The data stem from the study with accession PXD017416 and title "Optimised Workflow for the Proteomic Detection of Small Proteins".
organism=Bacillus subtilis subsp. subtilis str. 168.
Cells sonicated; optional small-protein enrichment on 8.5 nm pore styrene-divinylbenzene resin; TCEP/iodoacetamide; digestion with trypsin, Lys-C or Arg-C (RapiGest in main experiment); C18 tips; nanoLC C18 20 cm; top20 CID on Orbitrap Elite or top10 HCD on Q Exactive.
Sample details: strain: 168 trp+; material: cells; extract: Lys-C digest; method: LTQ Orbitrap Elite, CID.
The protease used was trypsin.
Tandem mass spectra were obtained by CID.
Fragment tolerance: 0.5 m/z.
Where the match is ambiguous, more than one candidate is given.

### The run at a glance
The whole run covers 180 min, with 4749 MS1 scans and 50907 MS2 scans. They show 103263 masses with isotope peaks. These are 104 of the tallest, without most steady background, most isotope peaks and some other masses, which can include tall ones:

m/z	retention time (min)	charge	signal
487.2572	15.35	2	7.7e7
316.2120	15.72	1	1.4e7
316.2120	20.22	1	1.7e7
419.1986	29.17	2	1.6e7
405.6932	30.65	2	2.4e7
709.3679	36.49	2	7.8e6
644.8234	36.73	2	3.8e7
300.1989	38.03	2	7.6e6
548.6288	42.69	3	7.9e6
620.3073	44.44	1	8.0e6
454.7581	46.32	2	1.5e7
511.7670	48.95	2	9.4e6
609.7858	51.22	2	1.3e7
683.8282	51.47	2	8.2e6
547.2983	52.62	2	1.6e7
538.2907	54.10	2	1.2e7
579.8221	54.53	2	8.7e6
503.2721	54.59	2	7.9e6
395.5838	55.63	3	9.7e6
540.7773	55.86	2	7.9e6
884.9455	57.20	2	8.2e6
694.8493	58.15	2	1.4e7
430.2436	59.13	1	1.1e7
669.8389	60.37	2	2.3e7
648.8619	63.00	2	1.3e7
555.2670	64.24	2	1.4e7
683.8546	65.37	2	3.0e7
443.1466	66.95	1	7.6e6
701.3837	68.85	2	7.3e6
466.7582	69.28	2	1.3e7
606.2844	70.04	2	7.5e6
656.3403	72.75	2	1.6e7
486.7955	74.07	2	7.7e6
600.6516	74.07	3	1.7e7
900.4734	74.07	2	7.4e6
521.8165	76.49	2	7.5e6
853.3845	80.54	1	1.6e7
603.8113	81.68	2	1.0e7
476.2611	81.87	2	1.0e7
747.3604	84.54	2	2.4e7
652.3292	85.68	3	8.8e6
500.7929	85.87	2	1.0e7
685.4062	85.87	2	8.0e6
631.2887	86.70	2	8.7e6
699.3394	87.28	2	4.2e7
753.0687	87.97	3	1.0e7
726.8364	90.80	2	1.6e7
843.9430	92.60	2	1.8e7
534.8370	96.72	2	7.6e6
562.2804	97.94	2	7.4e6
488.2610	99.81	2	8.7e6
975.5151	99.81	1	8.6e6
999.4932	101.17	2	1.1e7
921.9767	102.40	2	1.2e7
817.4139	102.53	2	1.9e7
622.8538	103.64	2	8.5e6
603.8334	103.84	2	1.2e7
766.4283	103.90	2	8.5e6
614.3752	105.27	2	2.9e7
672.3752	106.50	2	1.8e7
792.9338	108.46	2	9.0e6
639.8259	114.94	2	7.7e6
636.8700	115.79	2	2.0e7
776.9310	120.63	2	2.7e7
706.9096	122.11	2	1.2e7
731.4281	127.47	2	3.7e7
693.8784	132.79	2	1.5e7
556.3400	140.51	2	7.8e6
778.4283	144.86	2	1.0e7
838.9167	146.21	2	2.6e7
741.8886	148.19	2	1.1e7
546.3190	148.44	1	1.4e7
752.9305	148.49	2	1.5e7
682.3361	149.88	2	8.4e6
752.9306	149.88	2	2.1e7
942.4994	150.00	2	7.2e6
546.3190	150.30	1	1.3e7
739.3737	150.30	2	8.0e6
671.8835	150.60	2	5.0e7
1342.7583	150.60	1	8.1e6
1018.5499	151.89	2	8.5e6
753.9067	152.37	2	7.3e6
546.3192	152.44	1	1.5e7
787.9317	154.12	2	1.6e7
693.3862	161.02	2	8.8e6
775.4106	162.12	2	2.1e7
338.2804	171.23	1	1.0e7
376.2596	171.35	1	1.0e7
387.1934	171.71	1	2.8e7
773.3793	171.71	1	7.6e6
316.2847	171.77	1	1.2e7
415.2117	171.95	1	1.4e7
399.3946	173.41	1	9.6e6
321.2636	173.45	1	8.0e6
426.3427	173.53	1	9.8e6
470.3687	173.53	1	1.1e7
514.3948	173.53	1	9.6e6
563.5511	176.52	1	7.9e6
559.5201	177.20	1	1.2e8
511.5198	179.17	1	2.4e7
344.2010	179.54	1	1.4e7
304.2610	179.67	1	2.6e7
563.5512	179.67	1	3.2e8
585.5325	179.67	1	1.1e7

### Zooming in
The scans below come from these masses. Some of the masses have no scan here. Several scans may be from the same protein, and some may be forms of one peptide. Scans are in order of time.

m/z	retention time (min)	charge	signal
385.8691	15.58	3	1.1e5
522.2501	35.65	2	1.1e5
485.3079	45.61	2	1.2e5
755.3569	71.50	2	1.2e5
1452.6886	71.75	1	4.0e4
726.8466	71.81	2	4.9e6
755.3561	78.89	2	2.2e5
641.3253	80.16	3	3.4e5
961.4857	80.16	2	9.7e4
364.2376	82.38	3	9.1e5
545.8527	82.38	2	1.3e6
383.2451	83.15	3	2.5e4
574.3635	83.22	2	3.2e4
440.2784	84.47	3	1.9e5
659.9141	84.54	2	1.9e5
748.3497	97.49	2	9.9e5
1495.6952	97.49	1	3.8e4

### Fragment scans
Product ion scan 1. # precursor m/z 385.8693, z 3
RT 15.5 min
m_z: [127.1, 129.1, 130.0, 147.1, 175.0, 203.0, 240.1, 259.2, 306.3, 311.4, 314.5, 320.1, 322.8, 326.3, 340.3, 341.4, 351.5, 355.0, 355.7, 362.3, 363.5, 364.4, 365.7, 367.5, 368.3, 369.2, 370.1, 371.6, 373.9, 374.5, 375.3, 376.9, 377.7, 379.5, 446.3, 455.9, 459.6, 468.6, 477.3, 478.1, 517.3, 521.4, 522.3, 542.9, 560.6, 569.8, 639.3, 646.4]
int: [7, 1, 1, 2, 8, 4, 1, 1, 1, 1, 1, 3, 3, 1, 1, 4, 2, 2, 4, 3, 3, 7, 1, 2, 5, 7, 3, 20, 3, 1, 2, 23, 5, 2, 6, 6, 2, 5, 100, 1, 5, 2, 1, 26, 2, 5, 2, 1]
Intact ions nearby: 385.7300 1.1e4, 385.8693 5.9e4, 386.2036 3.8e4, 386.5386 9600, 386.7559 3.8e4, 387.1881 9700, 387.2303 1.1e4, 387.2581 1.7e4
Top hit: AMGHIEAGAK(carb)K 80%
Source protein: Glyceraldehyde-3-phosphate dehydrogenase 2 (gapB, O34425), if the peptide is right
Peak annotations: a2 at 175.0, b2 at 203.0, b6++ at 320.1, b7++ at 355.7, y7-H2O++ or y7-NH3++ at 371.6, y4 at 446.3, y9++ at 477.3, y5 at 517.3, y10++ at 542.9, b6 at 639.3

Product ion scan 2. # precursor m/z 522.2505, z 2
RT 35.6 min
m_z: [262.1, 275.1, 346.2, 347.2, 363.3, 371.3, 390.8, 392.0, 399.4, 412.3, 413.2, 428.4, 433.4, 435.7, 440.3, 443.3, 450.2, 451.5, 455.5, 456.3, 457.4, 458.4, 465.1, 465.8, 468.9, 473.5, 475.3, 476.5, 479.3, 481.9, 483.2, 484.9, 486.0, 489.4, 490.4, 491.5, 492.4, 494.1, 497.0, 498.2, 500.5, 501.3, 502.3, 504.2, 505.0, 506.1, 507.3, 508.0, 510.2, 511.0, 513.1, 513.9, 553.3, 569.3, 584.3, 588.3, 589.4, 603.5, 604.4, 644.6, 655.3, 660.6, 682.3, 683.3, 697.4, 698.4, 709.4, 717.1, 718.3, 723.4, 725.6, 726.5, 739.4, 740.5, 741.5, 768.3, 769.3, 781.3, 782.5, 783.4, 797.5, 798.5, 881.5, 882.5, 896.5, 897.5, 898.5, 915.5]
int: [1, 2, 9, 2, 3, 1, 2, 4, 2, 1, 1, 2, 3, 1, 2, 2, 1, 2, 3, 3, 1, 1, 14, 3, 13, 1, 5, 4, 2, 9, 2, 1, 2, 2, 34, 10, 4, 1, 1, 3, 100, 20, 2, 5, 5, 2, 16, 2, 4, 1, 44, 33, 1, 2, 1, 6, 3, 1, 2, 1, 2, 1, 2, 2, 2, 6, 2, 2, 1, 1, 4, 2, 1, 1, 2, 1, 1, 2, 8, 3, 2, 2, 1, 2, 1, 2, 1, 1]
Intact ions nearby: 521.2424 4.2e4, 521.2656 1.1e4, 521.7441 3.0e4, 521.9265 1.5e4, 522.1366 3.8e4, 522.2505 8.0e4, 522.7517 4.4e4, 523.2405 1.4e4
Top hit: (carb)-AM(ox)GHIEAGAK 85%
Source protein: Glyceraldehyde-3-phosphate dehydrogenase 2 (gapB, O34425)
Peak annotations: y4 at 346.2, y7++ at 363.3, y8++ at 392.0, y9++ at 465.1, y5 at 475.3, prec-H2O++ at 513.1, y6 at 588.3, y6 isotope at 589.4, b6 at 698.4, y8 at 782.5, y8 isotope at 783.4

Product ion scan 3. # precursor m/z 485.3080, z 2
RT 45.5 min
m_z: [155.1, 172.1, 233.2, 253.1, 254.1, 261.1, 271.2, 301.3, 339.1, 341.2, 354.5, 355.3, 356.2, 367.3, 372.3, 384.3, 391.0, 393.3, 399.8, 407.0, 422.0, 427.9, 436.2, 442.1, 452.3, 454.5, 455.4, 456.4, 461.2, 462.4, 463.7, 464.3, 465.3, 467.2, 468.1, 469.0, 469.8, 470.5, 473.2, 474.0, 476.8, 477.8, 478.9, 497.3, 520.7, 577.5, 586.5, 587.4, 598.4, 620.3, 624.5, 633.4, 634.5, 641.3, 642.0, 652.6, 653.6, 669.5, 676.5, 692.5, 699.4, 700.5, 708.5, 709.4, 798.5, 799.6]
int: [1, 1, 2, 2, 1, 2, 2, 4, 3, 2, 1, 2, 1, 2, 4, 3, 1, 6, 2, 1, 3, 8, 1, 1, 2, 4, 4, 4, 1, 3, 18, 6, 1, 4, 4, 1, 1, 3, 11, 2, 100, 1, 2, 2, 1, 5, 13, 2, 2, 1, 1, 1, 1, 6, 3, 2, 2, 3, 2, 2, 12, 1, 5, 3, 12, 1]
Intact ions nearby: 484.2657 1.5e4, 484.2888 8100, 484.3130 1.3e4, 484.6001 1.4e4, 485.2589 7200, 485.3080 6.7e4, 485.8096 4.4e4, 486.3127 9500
Top hit: (carb)-KVILTAPGK 85%
Source protein: Glyceraldehyde-3-phosphate dehydrogenase 2 (gapB, O34425)
Peak annotations: y3 at 301.3, y4 at 372.3, b3 at 384.3, y8++ at 399.8, y5 at 473.2, y5 isotope at 474.0, prec-H2O++ at 476.8, y6 at 586.5, y6 isotope at 587.4, b6 at 669.5, y7 at 699.4, y7 isotope at 700.5, y8 at 798.5, y8 isotope at 799.6

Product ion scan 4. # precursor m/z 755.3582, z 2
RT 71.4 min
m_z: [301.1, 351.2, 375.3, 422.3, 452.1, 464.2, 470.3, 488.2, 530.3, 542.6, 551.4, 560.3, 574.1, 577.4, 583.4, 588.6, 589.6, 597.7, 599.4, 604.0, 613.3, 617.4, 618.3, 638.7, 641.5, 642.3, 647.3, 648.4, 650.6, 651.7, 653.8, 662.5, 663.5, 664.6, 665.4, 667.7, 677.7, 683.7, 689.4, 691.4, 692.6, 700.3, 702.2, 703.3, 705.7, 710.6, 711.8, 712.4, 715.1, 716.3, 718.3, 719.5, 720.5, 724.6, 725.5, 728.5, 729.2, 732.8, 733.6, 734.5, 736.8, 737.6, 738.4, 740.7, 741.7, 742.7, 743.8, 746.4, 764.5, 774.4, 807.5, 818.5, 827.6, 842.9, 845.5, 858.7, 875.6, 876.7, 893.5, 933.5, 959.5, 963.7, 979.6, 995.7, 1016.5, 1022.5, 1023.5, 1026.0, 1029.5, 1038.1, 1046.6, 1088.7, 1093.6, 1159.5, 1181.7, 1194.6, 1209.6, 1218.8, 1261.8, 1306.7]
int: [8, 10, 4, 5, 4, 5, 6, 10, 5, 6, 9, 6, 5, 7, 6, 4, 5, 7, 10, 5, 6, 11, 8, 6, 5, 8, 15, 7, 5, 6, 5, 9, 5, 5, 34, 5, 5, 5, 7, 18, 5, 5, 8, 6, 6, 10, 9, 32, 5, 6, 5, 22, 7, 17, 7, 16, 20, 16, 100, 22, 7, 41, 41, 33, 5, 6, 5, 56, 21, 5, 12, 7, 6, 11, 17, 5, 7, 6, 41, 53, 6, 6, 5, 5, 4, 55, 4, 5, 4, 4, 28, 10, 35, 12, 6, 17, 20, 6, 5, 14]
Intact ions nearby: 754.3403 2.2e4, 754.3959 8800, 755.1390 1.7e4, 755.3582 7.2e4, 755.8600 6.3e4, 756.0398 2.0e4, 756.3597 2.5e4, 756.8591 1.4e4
Top hit: unassigned

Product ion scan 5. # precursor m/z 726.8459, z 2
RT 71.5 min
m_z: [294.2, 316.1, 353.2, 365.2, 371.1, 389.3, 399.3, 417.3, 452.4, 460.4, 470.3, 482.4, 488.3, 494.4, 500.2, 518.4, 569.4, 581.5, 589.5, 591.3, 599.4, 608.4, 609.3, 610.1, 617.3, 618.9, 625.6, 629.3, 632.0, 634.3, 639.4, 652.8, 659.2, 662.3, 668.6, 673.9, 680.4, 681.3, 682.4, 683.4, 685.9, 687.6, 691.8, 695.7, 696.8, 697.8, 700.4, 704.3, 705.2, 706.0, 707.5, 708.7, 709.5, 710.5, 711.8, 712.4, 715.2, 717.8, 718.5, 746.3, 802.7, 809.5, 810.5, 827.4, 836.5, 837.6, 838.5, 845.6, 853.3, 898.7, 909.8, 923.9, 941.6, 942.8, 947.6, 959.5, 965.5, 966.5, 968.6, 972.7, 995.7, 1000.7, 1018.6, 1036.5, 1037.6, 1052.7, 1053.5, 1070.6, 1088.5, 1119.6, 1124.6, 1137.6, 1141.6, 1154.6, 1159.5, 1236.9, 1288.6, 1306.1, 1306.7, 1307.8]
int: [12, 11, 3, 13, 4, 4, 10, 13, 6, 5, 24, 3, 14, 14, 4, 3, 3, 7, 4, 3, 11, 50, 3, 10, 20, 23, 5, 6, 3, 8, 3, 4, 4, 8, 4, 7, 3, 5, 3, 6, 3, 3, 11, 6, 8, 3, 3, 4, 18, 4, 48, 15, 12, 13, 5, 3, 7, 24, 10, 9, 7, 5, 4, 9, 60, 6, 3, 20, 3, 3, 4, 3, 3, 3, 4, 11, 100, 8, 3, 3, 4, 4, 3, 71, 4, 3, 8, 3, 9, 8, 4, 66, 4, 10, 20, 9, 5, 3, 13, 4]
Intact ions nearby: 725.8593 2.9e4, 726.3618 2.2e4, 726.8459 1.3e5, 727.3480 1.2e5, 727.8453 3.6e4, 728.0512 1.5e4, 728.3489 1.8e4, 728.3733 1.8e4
Top hit: TDVTAEEVNEAFK 99%
Source protein: Glyceraldehyde-3-phosphate dehydrogenase 2 (gapB, O34425)
Peak annotations: y2 at 294.2, b3 at 316.1, y3 at 365.2, a4 at 389.3, b4-H2O at 399.3, b4 at 417.3, a5 at 460.4, b5-H2O at 470.3, b5 at 488.3, y4 at 494.4, y10++ at 569.4, y5-NH3 at 591.3, b6-H2O at 599.4, y5 at 608.4, y5 isotope at 609.3, b6 at 617.3, y11++ at 618.9, y6 at 707.5, prec-H2O++ at 717.8, b7 at 746.3, b8-H2O at 827.4, y7 at 836.5, y7 isotope at 837.6, b8 at 845.6, b9-H2O at 941.6, b9 at 959.5, y8 at 965.5, y8 isotope at 966.5, y9-H2O at 1018.6, y9 at 1036.5, y9 isotope at 1037.6, b10-H2O at 1070.6, b10 at 1088.5, y10-H2O at 1119.6, y10 at 1137.6, b11-H2O at 1141.6, b11 at 1159.5, b12-H2O at 1288.6, b12 at 1306.7, b12 isotope at 1307.8

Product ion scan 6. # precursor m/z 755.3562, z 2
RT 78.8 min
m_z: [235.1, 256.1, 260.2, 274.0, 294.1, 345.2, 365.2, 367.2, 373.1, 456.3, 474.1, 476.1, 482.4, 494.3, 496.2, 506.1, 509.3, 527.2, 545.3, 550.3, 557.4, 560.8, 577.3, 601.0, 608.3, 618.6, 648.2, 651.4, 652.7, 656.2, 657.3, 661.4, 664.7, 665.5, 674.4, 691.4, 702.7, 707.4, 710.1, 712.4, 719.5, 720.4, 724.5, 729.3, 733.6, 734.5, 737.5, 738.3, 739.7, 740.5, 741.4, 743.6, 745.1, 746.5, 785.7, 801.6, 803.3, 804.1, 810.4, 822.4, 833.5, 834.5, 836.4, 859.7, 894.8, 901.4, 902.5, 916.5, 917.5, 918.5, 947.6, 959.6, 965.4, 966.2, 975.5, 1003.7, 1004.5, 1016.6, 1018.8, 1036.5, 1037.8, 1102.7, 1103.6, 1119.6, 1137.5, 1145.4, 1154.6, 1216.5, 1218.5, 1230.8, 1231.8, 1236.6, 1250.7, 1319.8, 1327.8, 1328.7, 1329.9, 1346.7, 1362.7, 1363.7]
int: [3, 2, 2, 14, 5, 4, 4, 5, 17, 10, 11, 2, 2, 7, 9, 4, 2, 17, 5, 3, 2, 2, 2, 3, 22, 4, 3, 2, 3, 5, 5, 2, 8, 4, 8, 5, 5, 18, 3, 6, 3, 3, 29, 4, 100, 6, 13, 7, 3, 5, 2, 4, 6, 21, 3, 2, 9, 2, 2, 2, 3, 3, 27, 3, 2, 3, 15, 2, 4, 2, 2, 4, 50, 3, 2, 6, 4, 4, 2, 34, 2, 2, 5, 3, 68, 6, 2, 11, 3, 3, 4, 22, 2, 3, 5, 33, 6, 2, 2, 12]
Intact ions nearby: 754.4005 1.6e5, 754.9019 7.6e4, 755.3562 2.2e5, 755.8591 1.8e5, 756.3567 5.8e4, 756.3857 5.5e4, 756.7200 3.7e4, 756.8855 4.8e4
Against scan 5, this peptide measures about 57.02 Da heavier. Recurring here: scan 5's y3, y4, y5, y6, y7, y8, y9 and y10. Shifted by that mass: that scan's b3 to 373.1, b4 to 474.1, b5 to 545.3, b6 to 674.4, b7 to 803.3.
Top hit: (cam)-TDVTAEEVNEAFK 70%
Source protein: Glyceraldehyde-3-phosphate dehydrogenase 2 (gapB, O34425), if the peptide is right
Peak annotations: b2-H2O at 256.1, b2 at 274.0, y2 at 294.1, y3 at 365.2, b3 at 373.1, b4-H2O at 456.3, b4 at 474.1, y4 at 494.3, b5-H2O at 527.2, b5 at 545.3, y5 at 608.3, b6 at 674.4, y6 at 707.4, prec-H2O++ at 746.5, b7 at 803.3, b7 isotope at 804.1, y7 at 836.4, b8 at 902.5, y8 at 965.4, y8 isotope at 966.2, b9 at 1016.6, y9 at 1036.5, y10-H2O at 1119.6, y10 at 1137.5, b10 at 1145.4, b11 at 1216.5, y11-H2O at 1218.5, y11 at 1236.6, b12-NH3 at 1346.7, b12 at 1363.7

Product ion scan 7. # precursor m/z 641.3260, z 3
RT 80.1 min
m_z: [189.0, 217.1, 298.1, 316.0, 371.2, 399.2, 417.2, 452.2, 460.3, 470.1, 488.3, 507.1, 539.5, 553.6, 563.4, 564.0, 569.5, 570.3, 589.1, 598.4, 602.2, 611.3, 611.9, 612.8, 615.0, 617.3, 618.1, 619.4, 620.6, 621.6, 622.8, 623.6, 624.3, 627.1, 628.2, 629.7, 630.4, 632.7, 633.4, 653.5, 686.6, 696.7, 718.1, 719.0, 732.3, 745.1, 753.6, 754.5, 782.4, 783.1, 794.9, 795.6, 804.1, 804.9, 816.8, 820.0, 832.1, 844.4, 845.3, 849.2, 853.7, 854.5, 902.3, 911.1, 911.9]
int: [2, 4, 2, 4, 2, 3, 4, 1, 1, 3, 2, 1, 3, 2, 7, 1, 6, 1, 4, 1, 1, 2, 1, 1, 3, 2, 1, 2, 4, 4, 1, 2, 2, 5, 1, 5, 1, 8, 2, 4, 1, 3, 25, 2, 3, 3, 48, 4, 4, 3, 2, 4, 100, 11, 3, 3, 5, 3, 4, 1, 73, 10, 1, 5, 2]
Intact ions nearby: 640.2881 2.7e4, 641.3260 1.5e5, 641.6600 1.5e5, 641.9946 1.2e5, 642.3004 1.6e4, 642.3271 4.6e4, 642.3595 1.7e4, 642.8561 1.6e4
Against scan 5, the neutral mass is about 469.28 Da heavier. The peaks in common include scan 5's b3, b4 and b8. Shifted by that mass, divided by the ion's charge: that scan's y10++ to 804.1 (y14++ here), y11++ to 853.7 (y15++ here).
Top hit: TDVTAEEVNEAFK(carb)RAAK 75%
Source protein: Glyceraldehyde-3-phosphate dehydrogenase 2 (gapB, O34425), if the peptide is right
Peak annotations: b2 at 217.1, b3 at 316.0, b4-H2O at 399.2, b4 at 417.2, b5-H2O at 470.1, y12++ at 718.1, y13++ at 753.6, y14++ at 804.1, b8 at 845.3, y15++ at 853.7, y16++ at 911.1

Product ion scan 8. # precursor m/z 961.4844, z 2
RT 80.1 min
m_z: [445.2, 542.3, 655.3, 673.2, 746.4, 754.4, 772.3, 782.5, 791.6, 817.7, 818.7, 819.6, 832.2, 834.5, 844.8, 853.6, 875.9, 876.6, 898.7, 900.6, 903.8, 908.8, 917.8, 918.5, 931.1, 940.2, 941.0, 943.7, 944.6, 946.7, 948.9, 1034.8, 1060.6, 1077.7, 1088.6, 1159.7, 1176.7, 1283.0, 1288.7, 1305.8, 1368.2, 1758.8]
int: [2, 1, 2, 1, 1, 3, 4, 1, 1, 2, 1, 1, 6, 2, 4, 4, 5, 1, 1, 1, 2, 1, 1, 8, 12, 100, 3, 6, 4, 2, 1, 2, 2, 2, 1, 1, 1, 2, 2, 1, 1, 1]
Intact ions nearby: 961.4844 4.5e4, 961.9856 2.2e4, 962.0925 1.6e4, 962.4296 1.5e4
Top hit: TDVTAEEVNEAFK(carb)RAAK 35%
Source protein: Glyceraldehyde-3-phosphate dehydrogenase 2 (gapB, O34425), if the peptide is right
Peak annotations: y15++ at 853.6

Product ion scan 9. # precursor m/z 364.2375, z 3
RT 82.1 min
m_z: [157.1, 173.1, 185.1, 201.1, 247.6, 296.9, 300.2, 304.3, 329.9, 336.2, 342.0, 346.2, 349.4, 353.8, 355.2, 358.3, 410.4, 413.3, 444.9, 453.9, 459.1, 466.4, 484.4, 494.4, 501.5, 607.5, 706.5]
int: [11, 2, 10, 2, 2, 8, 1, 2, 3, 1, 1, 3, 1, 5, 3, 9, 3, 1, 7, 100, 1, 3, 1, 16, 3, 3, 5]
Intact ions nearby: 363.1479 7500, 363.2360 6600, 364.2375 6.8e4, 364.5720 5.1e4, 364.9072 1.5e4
Top hit: ALSLVLPHLK 99%
Source protein: Glyceraldehyde-3-phosphate dehydrogenase 2 (gapB, O34425)
Peak annotations: a2 at 157.1, b2 at 185.1, y6++ at 353.8, prec-H2O+++ at 358.3, y7++ at 410.4, y8-H2O++ at 444.9, y8++ at 453.9, b5-H2O at 466.4, b5 at 484.4, y4 at 494.4, y9-H2O++ at 501.5, y5 at 607.5, y6 at 706.5

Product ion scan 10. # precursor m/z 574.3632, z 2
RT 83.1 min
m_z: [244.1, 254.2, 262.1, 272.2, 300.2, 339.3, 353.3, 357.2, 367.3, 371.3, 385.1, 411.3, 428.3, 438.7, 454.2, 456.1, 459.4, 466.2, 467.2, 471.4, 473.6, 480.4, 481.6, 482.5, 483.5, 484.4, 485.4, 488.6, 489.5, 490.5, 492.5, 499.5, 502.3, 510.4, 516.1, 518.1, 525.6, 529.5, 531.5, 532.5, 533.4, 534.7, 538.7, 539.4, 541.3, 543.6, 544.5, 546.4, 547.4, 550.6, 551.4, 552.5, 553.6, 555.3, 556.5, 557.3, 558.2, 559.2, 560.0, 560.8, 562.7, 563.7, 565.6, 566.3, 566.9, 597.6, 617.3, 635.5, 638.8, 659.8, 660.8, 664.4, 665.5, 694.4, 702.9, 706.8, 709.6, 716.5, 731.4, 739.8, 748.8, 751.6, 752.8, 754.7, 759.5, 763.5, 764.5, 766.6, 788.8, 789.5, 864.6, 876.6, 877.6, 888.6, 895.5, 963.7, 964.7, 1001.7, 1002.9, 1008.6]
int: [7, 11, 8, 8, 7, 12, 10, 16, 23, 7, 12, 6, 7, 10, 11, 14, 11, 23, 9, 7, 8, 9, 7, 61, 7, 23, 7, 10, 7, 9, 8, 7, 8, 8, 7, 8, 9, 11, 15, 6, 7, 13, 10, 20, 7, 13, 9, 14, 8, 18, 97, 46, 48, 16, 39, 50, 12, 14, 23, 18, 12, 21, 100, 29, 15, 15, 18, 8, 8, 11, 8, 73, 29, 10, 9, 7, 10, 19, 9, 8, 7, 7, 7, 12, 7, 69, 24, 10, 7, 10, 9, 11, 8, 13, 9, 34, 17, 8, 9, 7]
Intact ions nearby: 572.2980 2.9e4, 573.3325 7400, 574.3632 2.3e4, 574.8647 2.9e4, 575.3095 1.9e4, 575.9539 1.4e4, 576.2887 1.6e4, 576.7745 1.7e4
Relative to scan 9, this peptide measures about 57.02 Da heavier. The peaks in common include that scan's b5. Shifted by that mass, divided by the ion's charge: scan 9's y4 to 551.4, y5 to 664.4, y6 to 763.5, y8++ to 482.5.
Top hit: ALSLVLPH(cam)LK 90%
Source protein: Glyceraldehyde-3-phosphate dehydrogenase 2 (gapB, O34425)
Peak annotations: a3 at 244.1, b3-H2O at 254.2, b3 at 272.2, b4-H2O at 367.3, y3 at 454.2, y8++ at 482.5, b5 at 484.4, b5 isotope at 485.4, y4-H2O at 533.4, y4 at 551.4, y4 isotope at 552.5, prec-H2O++ at 565.6, y5 at 664.4, y5 isotope at 665.5, b7 at 694.4, y6 at 763.5, y6 isotope at 764.5, y7 at 876.6, y7 isotope at 877.6, b8 at 888.6, y8 at 963.7, y8 isotope at 964.7, b9 at 1001.7

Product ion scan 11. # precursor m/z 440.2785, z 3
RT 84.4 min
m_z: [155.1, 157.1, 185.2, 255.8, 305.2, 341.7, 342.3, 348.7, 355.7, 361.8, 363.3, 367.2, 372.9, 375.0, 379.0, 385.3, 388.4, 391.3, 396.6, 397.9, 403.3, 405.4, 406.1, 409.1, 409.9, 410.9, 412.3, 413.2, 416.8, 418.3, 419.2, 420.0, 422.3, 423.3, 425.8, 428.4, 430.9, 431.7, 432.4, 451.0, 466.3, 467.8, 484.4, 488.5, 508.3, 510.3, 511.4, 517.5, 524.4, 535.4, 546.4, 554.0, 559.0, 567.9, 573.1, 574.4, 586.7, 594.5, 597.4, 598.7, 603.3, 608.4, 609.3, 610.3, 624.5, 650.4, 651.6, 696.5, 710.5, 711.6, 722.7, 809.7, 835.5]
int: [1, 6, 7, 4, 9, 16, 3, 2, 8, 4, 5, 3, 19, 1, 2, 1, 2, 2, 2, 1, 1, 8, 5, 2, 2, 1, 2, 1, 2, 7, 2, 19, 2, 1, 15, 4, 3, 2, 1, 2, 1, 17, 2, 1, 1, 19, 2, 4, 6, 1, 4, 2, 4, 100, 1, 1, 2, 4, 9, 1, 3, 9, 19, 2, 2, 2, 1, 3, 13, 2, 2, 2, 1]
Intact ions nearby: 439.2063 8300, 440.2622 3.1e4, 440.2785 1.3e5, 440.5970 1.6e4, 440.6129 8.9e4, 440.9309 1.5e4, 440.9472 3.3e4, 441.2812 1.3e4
Relative to scan 9, the neutral mass is about 228.12 Da heavier. Recurring here: scan 9's b2. Shifted by that mass, divided by the ion's charge: that scan's y6++ to 467.8 (y8++ here), y7++ to 524.4 (y9++ here), y8++ to 567.9 (y10++ here).
Top hit: ALSLVLPHLK(carb)GK 80% or ALSLVLPHLKGK(carb) 5%
Localization is not certain.
Source protein: Glyceraldehyde-3-phosphate dehydrogenase 2 (gapB, O34425)
Peak annotations under the best match: a2 at 157.1, b2 at 185.2, y6++ at 361.8, b10+++ at 372.9, y7++ at 418.3, y8++ at 467.8, y9++ at 524.4, y10++ at 567.9, b6 at 597.4, y5-NH3 at 608.4

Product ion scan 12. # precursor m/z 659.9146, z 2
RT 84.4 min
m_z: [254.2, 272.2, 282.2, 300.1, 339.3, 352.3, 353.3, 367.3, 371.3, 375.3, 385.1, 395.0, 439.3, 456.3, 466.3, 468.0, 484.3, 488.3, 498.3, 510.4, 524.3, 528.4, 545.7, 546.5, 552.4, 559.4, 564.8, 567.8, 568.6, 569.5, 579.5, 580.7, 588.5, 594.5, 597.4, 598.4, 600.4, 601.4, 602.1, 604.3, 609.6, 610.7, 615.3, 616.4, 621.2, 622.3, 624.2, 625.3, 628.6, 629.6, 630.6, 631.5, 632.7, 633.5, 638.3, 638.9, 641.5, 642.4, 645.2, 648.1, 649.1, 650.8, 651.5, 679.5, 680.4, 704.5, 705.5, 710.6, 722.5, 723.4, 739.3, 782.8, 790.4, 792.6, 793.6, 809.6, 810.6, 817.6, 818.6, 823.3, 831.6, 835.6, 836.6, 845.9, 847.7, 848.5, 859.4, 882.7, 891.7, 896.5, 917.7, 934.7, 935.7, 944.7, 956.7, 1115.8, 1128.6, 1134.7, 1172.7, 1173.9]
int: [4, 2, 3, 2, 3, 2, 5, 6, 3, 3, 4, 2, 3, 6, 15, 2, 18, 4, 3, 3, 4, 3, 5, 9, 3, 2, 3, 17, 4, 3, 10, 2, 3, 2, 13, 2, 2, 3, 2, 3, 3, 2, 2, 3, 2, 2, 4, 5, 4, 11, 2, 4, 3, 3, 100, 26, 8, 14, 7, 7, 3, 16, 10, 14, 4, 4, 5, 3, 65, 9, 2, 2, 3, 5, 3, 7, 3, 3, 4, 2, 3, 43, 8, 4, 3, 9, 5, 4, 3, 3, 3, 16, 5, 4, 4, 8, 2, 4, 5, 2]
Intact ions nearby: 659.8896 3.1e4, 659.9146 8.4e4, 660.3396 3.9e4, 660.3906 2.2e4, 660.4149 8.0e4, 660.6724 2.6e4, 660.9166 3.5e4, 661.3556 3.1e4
Against scan 10, the neutral mass is about 171.10 Da heavier. Recurring here: that scan's b3 and b5. Shifted by that mass: scan 10's b9 to 1172.7 (b11 here), y3 to 625.3 (y5 here), y4 to 722.5 (y6 here), y5 to 835.6 (y7 here), y6 to 934.7 (y8 here).
Top hit: ALSLVLPHLK(carb)GK 90%
Source protein: Glyceraldehyde-3-phosphate dehydrogenase 2 (gapB, O34425)
Peak annotations: b3-H2O at 254.2, b3 at 272.2, b4-H2O at 367.3, y3 at 375.3, b5-H2O at 466.3, b5 at 484.3, y4 at 488.3, y10++ at 567.8, b6-H2O at 579.5, b6 at 597.4, b6 isotope at 598.4, y5 at 625.3, prec-H2O++ at 650.8, y6 at 722.5, y6 isotope at 723.4, y7 at 835.6, y7 isotope at 836.6, y8 at 934.7, y8 isotope at 935.7, b9 at 944.7, b10 at 1115.8, y10 at 1134.7, b11 at 1172.7, b11 isotope at 1173.9

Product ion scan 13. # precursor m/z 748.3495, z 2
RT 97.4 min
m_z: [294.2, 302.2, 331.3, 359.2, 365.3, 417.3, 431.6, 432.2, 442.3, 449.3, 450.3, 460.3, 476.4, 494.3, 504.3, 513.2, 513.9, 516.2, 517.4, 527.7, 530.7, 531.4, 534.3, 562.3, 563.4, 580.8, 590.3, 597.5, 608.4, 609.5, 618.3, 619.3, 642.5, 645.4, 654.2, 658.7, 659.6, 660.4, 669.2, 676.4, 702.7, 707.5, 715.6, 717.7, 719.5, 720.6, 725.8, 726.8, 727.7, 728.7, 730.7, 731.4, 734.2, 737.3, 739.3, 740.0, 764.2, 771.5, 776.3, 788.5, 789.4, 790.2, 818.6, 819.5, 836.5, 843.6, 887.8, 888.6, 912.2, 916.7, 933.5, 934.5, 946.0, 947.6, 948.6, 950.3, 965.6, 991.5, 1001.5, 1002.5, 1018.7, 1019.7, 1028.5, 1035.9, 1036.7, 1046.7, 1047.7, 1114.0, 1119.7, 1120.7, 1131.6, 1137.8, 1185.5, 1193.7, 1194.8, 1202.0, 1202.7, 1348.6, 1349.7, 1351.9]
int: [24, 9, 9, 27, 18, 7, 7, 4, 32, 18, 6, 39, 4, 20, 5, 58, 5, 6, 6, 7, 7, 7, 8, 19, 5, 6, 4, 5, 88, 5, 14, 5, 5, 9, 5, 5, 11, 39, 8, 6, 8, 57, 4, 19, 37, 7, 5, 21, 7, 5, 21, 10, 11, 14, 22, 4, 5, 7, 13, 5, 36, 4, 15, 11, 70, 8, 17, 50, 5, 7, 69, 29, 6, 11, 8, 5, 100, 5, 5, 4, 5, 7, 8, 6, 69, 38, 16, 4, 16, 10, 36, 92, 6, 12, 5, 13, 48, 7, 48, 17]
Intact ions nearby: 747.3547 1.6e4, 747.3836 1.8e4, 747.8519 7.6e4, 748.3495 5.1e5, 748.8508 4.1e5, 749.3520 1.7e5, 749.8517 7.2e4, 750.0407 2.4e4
Against scan 5, this peptide measures about 43.01 Da heavier. Recurring here: scan 5's y3, y4, y5, y6, y7, y8, y9 and y10. Moved by the same mass: scan 5's b3 to 359.2, b4 to 460.3, b6 to 660.4, b7 to 789.4, b8 to 888.6.
Top hit: (carb)-TDVTAEEVNEAFK 90%
Source protein: Glyceraldehyde-3-phosphate dehydrogenase 2 (gapB, O34425)
Peak annotations: y2 at 294.2, a3 at 331.3, b3 at 359.2, y3 at 365.3, a4 at 432.2, b4-H2O at 442.3, b4 at 460.3, y4-H2O at 476.4, y4 at 494.3, y5-H2O at 590.3, y5 at 608.4, y5 isotope at 609.5, b6 at 660.4, y6 at 707.5, prec-H2O++ at 739.3, b7-H2O at 771.5, b7 at 789.4, b7 isotope at 790.2, y7-H2O at 818.6, y7 at 836.5, b8 at 888.6, y8-H2O at 947.6, y8-H2O isotope at 948.6, y8 at 965.6, b9 at 1002.5, y9-H2O at 1018.7, y9 at 1036.7, y10-H2O at 1119.7, y10-H2O isotope at 1120.7, b10 at 1131.6, y10 at 1137.8, b11-NH3 at 1185.5, b11 at 1202.7, b12 at 1349.7, y12 at 1351.9

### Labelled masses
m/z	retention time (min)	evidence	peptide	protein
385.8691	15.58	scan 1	AMGHIEAGAK(carb)K (uncertain)	gapB, if the peptide is right
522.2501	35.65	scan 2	(carb)-AM(ox)GHIEAGAK	gapB
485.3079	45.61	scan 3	(carb)-KVILTAPGK	gapB
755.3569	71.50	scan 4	no label	-
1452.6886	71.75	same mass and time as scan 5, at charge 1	TDVTAEEVNEAFK	gapB
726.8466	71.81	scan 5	TDVTAEEVNEAFK	gapB
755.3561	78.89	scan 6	(cam)-TDVTAEEVNEAFK (uncertain)	gapB, if the peptide is right
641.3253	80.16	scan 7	TDVTAEEVNEAFK(carb)RAAK (uncertain)	gapB, if the peptide is right
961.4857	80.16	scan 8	TDVTAEEVNEAFK(carb)RAAK (only a guess)	gapB, if the peptide is right
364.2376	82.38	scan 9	ALSLVLPHLK	gapB
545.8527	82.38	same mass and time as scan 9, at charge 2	ALSLVLPHLK	gapB
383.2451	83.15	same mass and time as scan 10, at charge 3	ALSLVLPH(cam)LK	gapB
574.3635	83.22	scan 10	ALSLVLPH(cam)LK	gapB
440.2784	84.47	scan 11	ALSLVLPHLK(carb)GK (site uncertain)	gapB
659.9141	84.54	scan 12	ALSLVLPHLK(carb)GK	gapB
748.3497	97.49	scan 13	(carb)-TDVTAEEVNEAFK	gapB
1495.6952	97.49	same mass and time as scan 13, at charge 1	(carb)-TDVTAEEVNEAFK	gapB

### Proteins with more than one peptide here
- Scans 2, 3, 5, 9, 10, 11, 12 and 13: 5 peptides of Glyceraldehyde-3-phosphate dehydrogenase 2 (gapB, O34425). These scans cover residues 106-124, 215-226 and 250-262 of its 340 residues. Scans 1, 6, 7 and 8 may belong here too.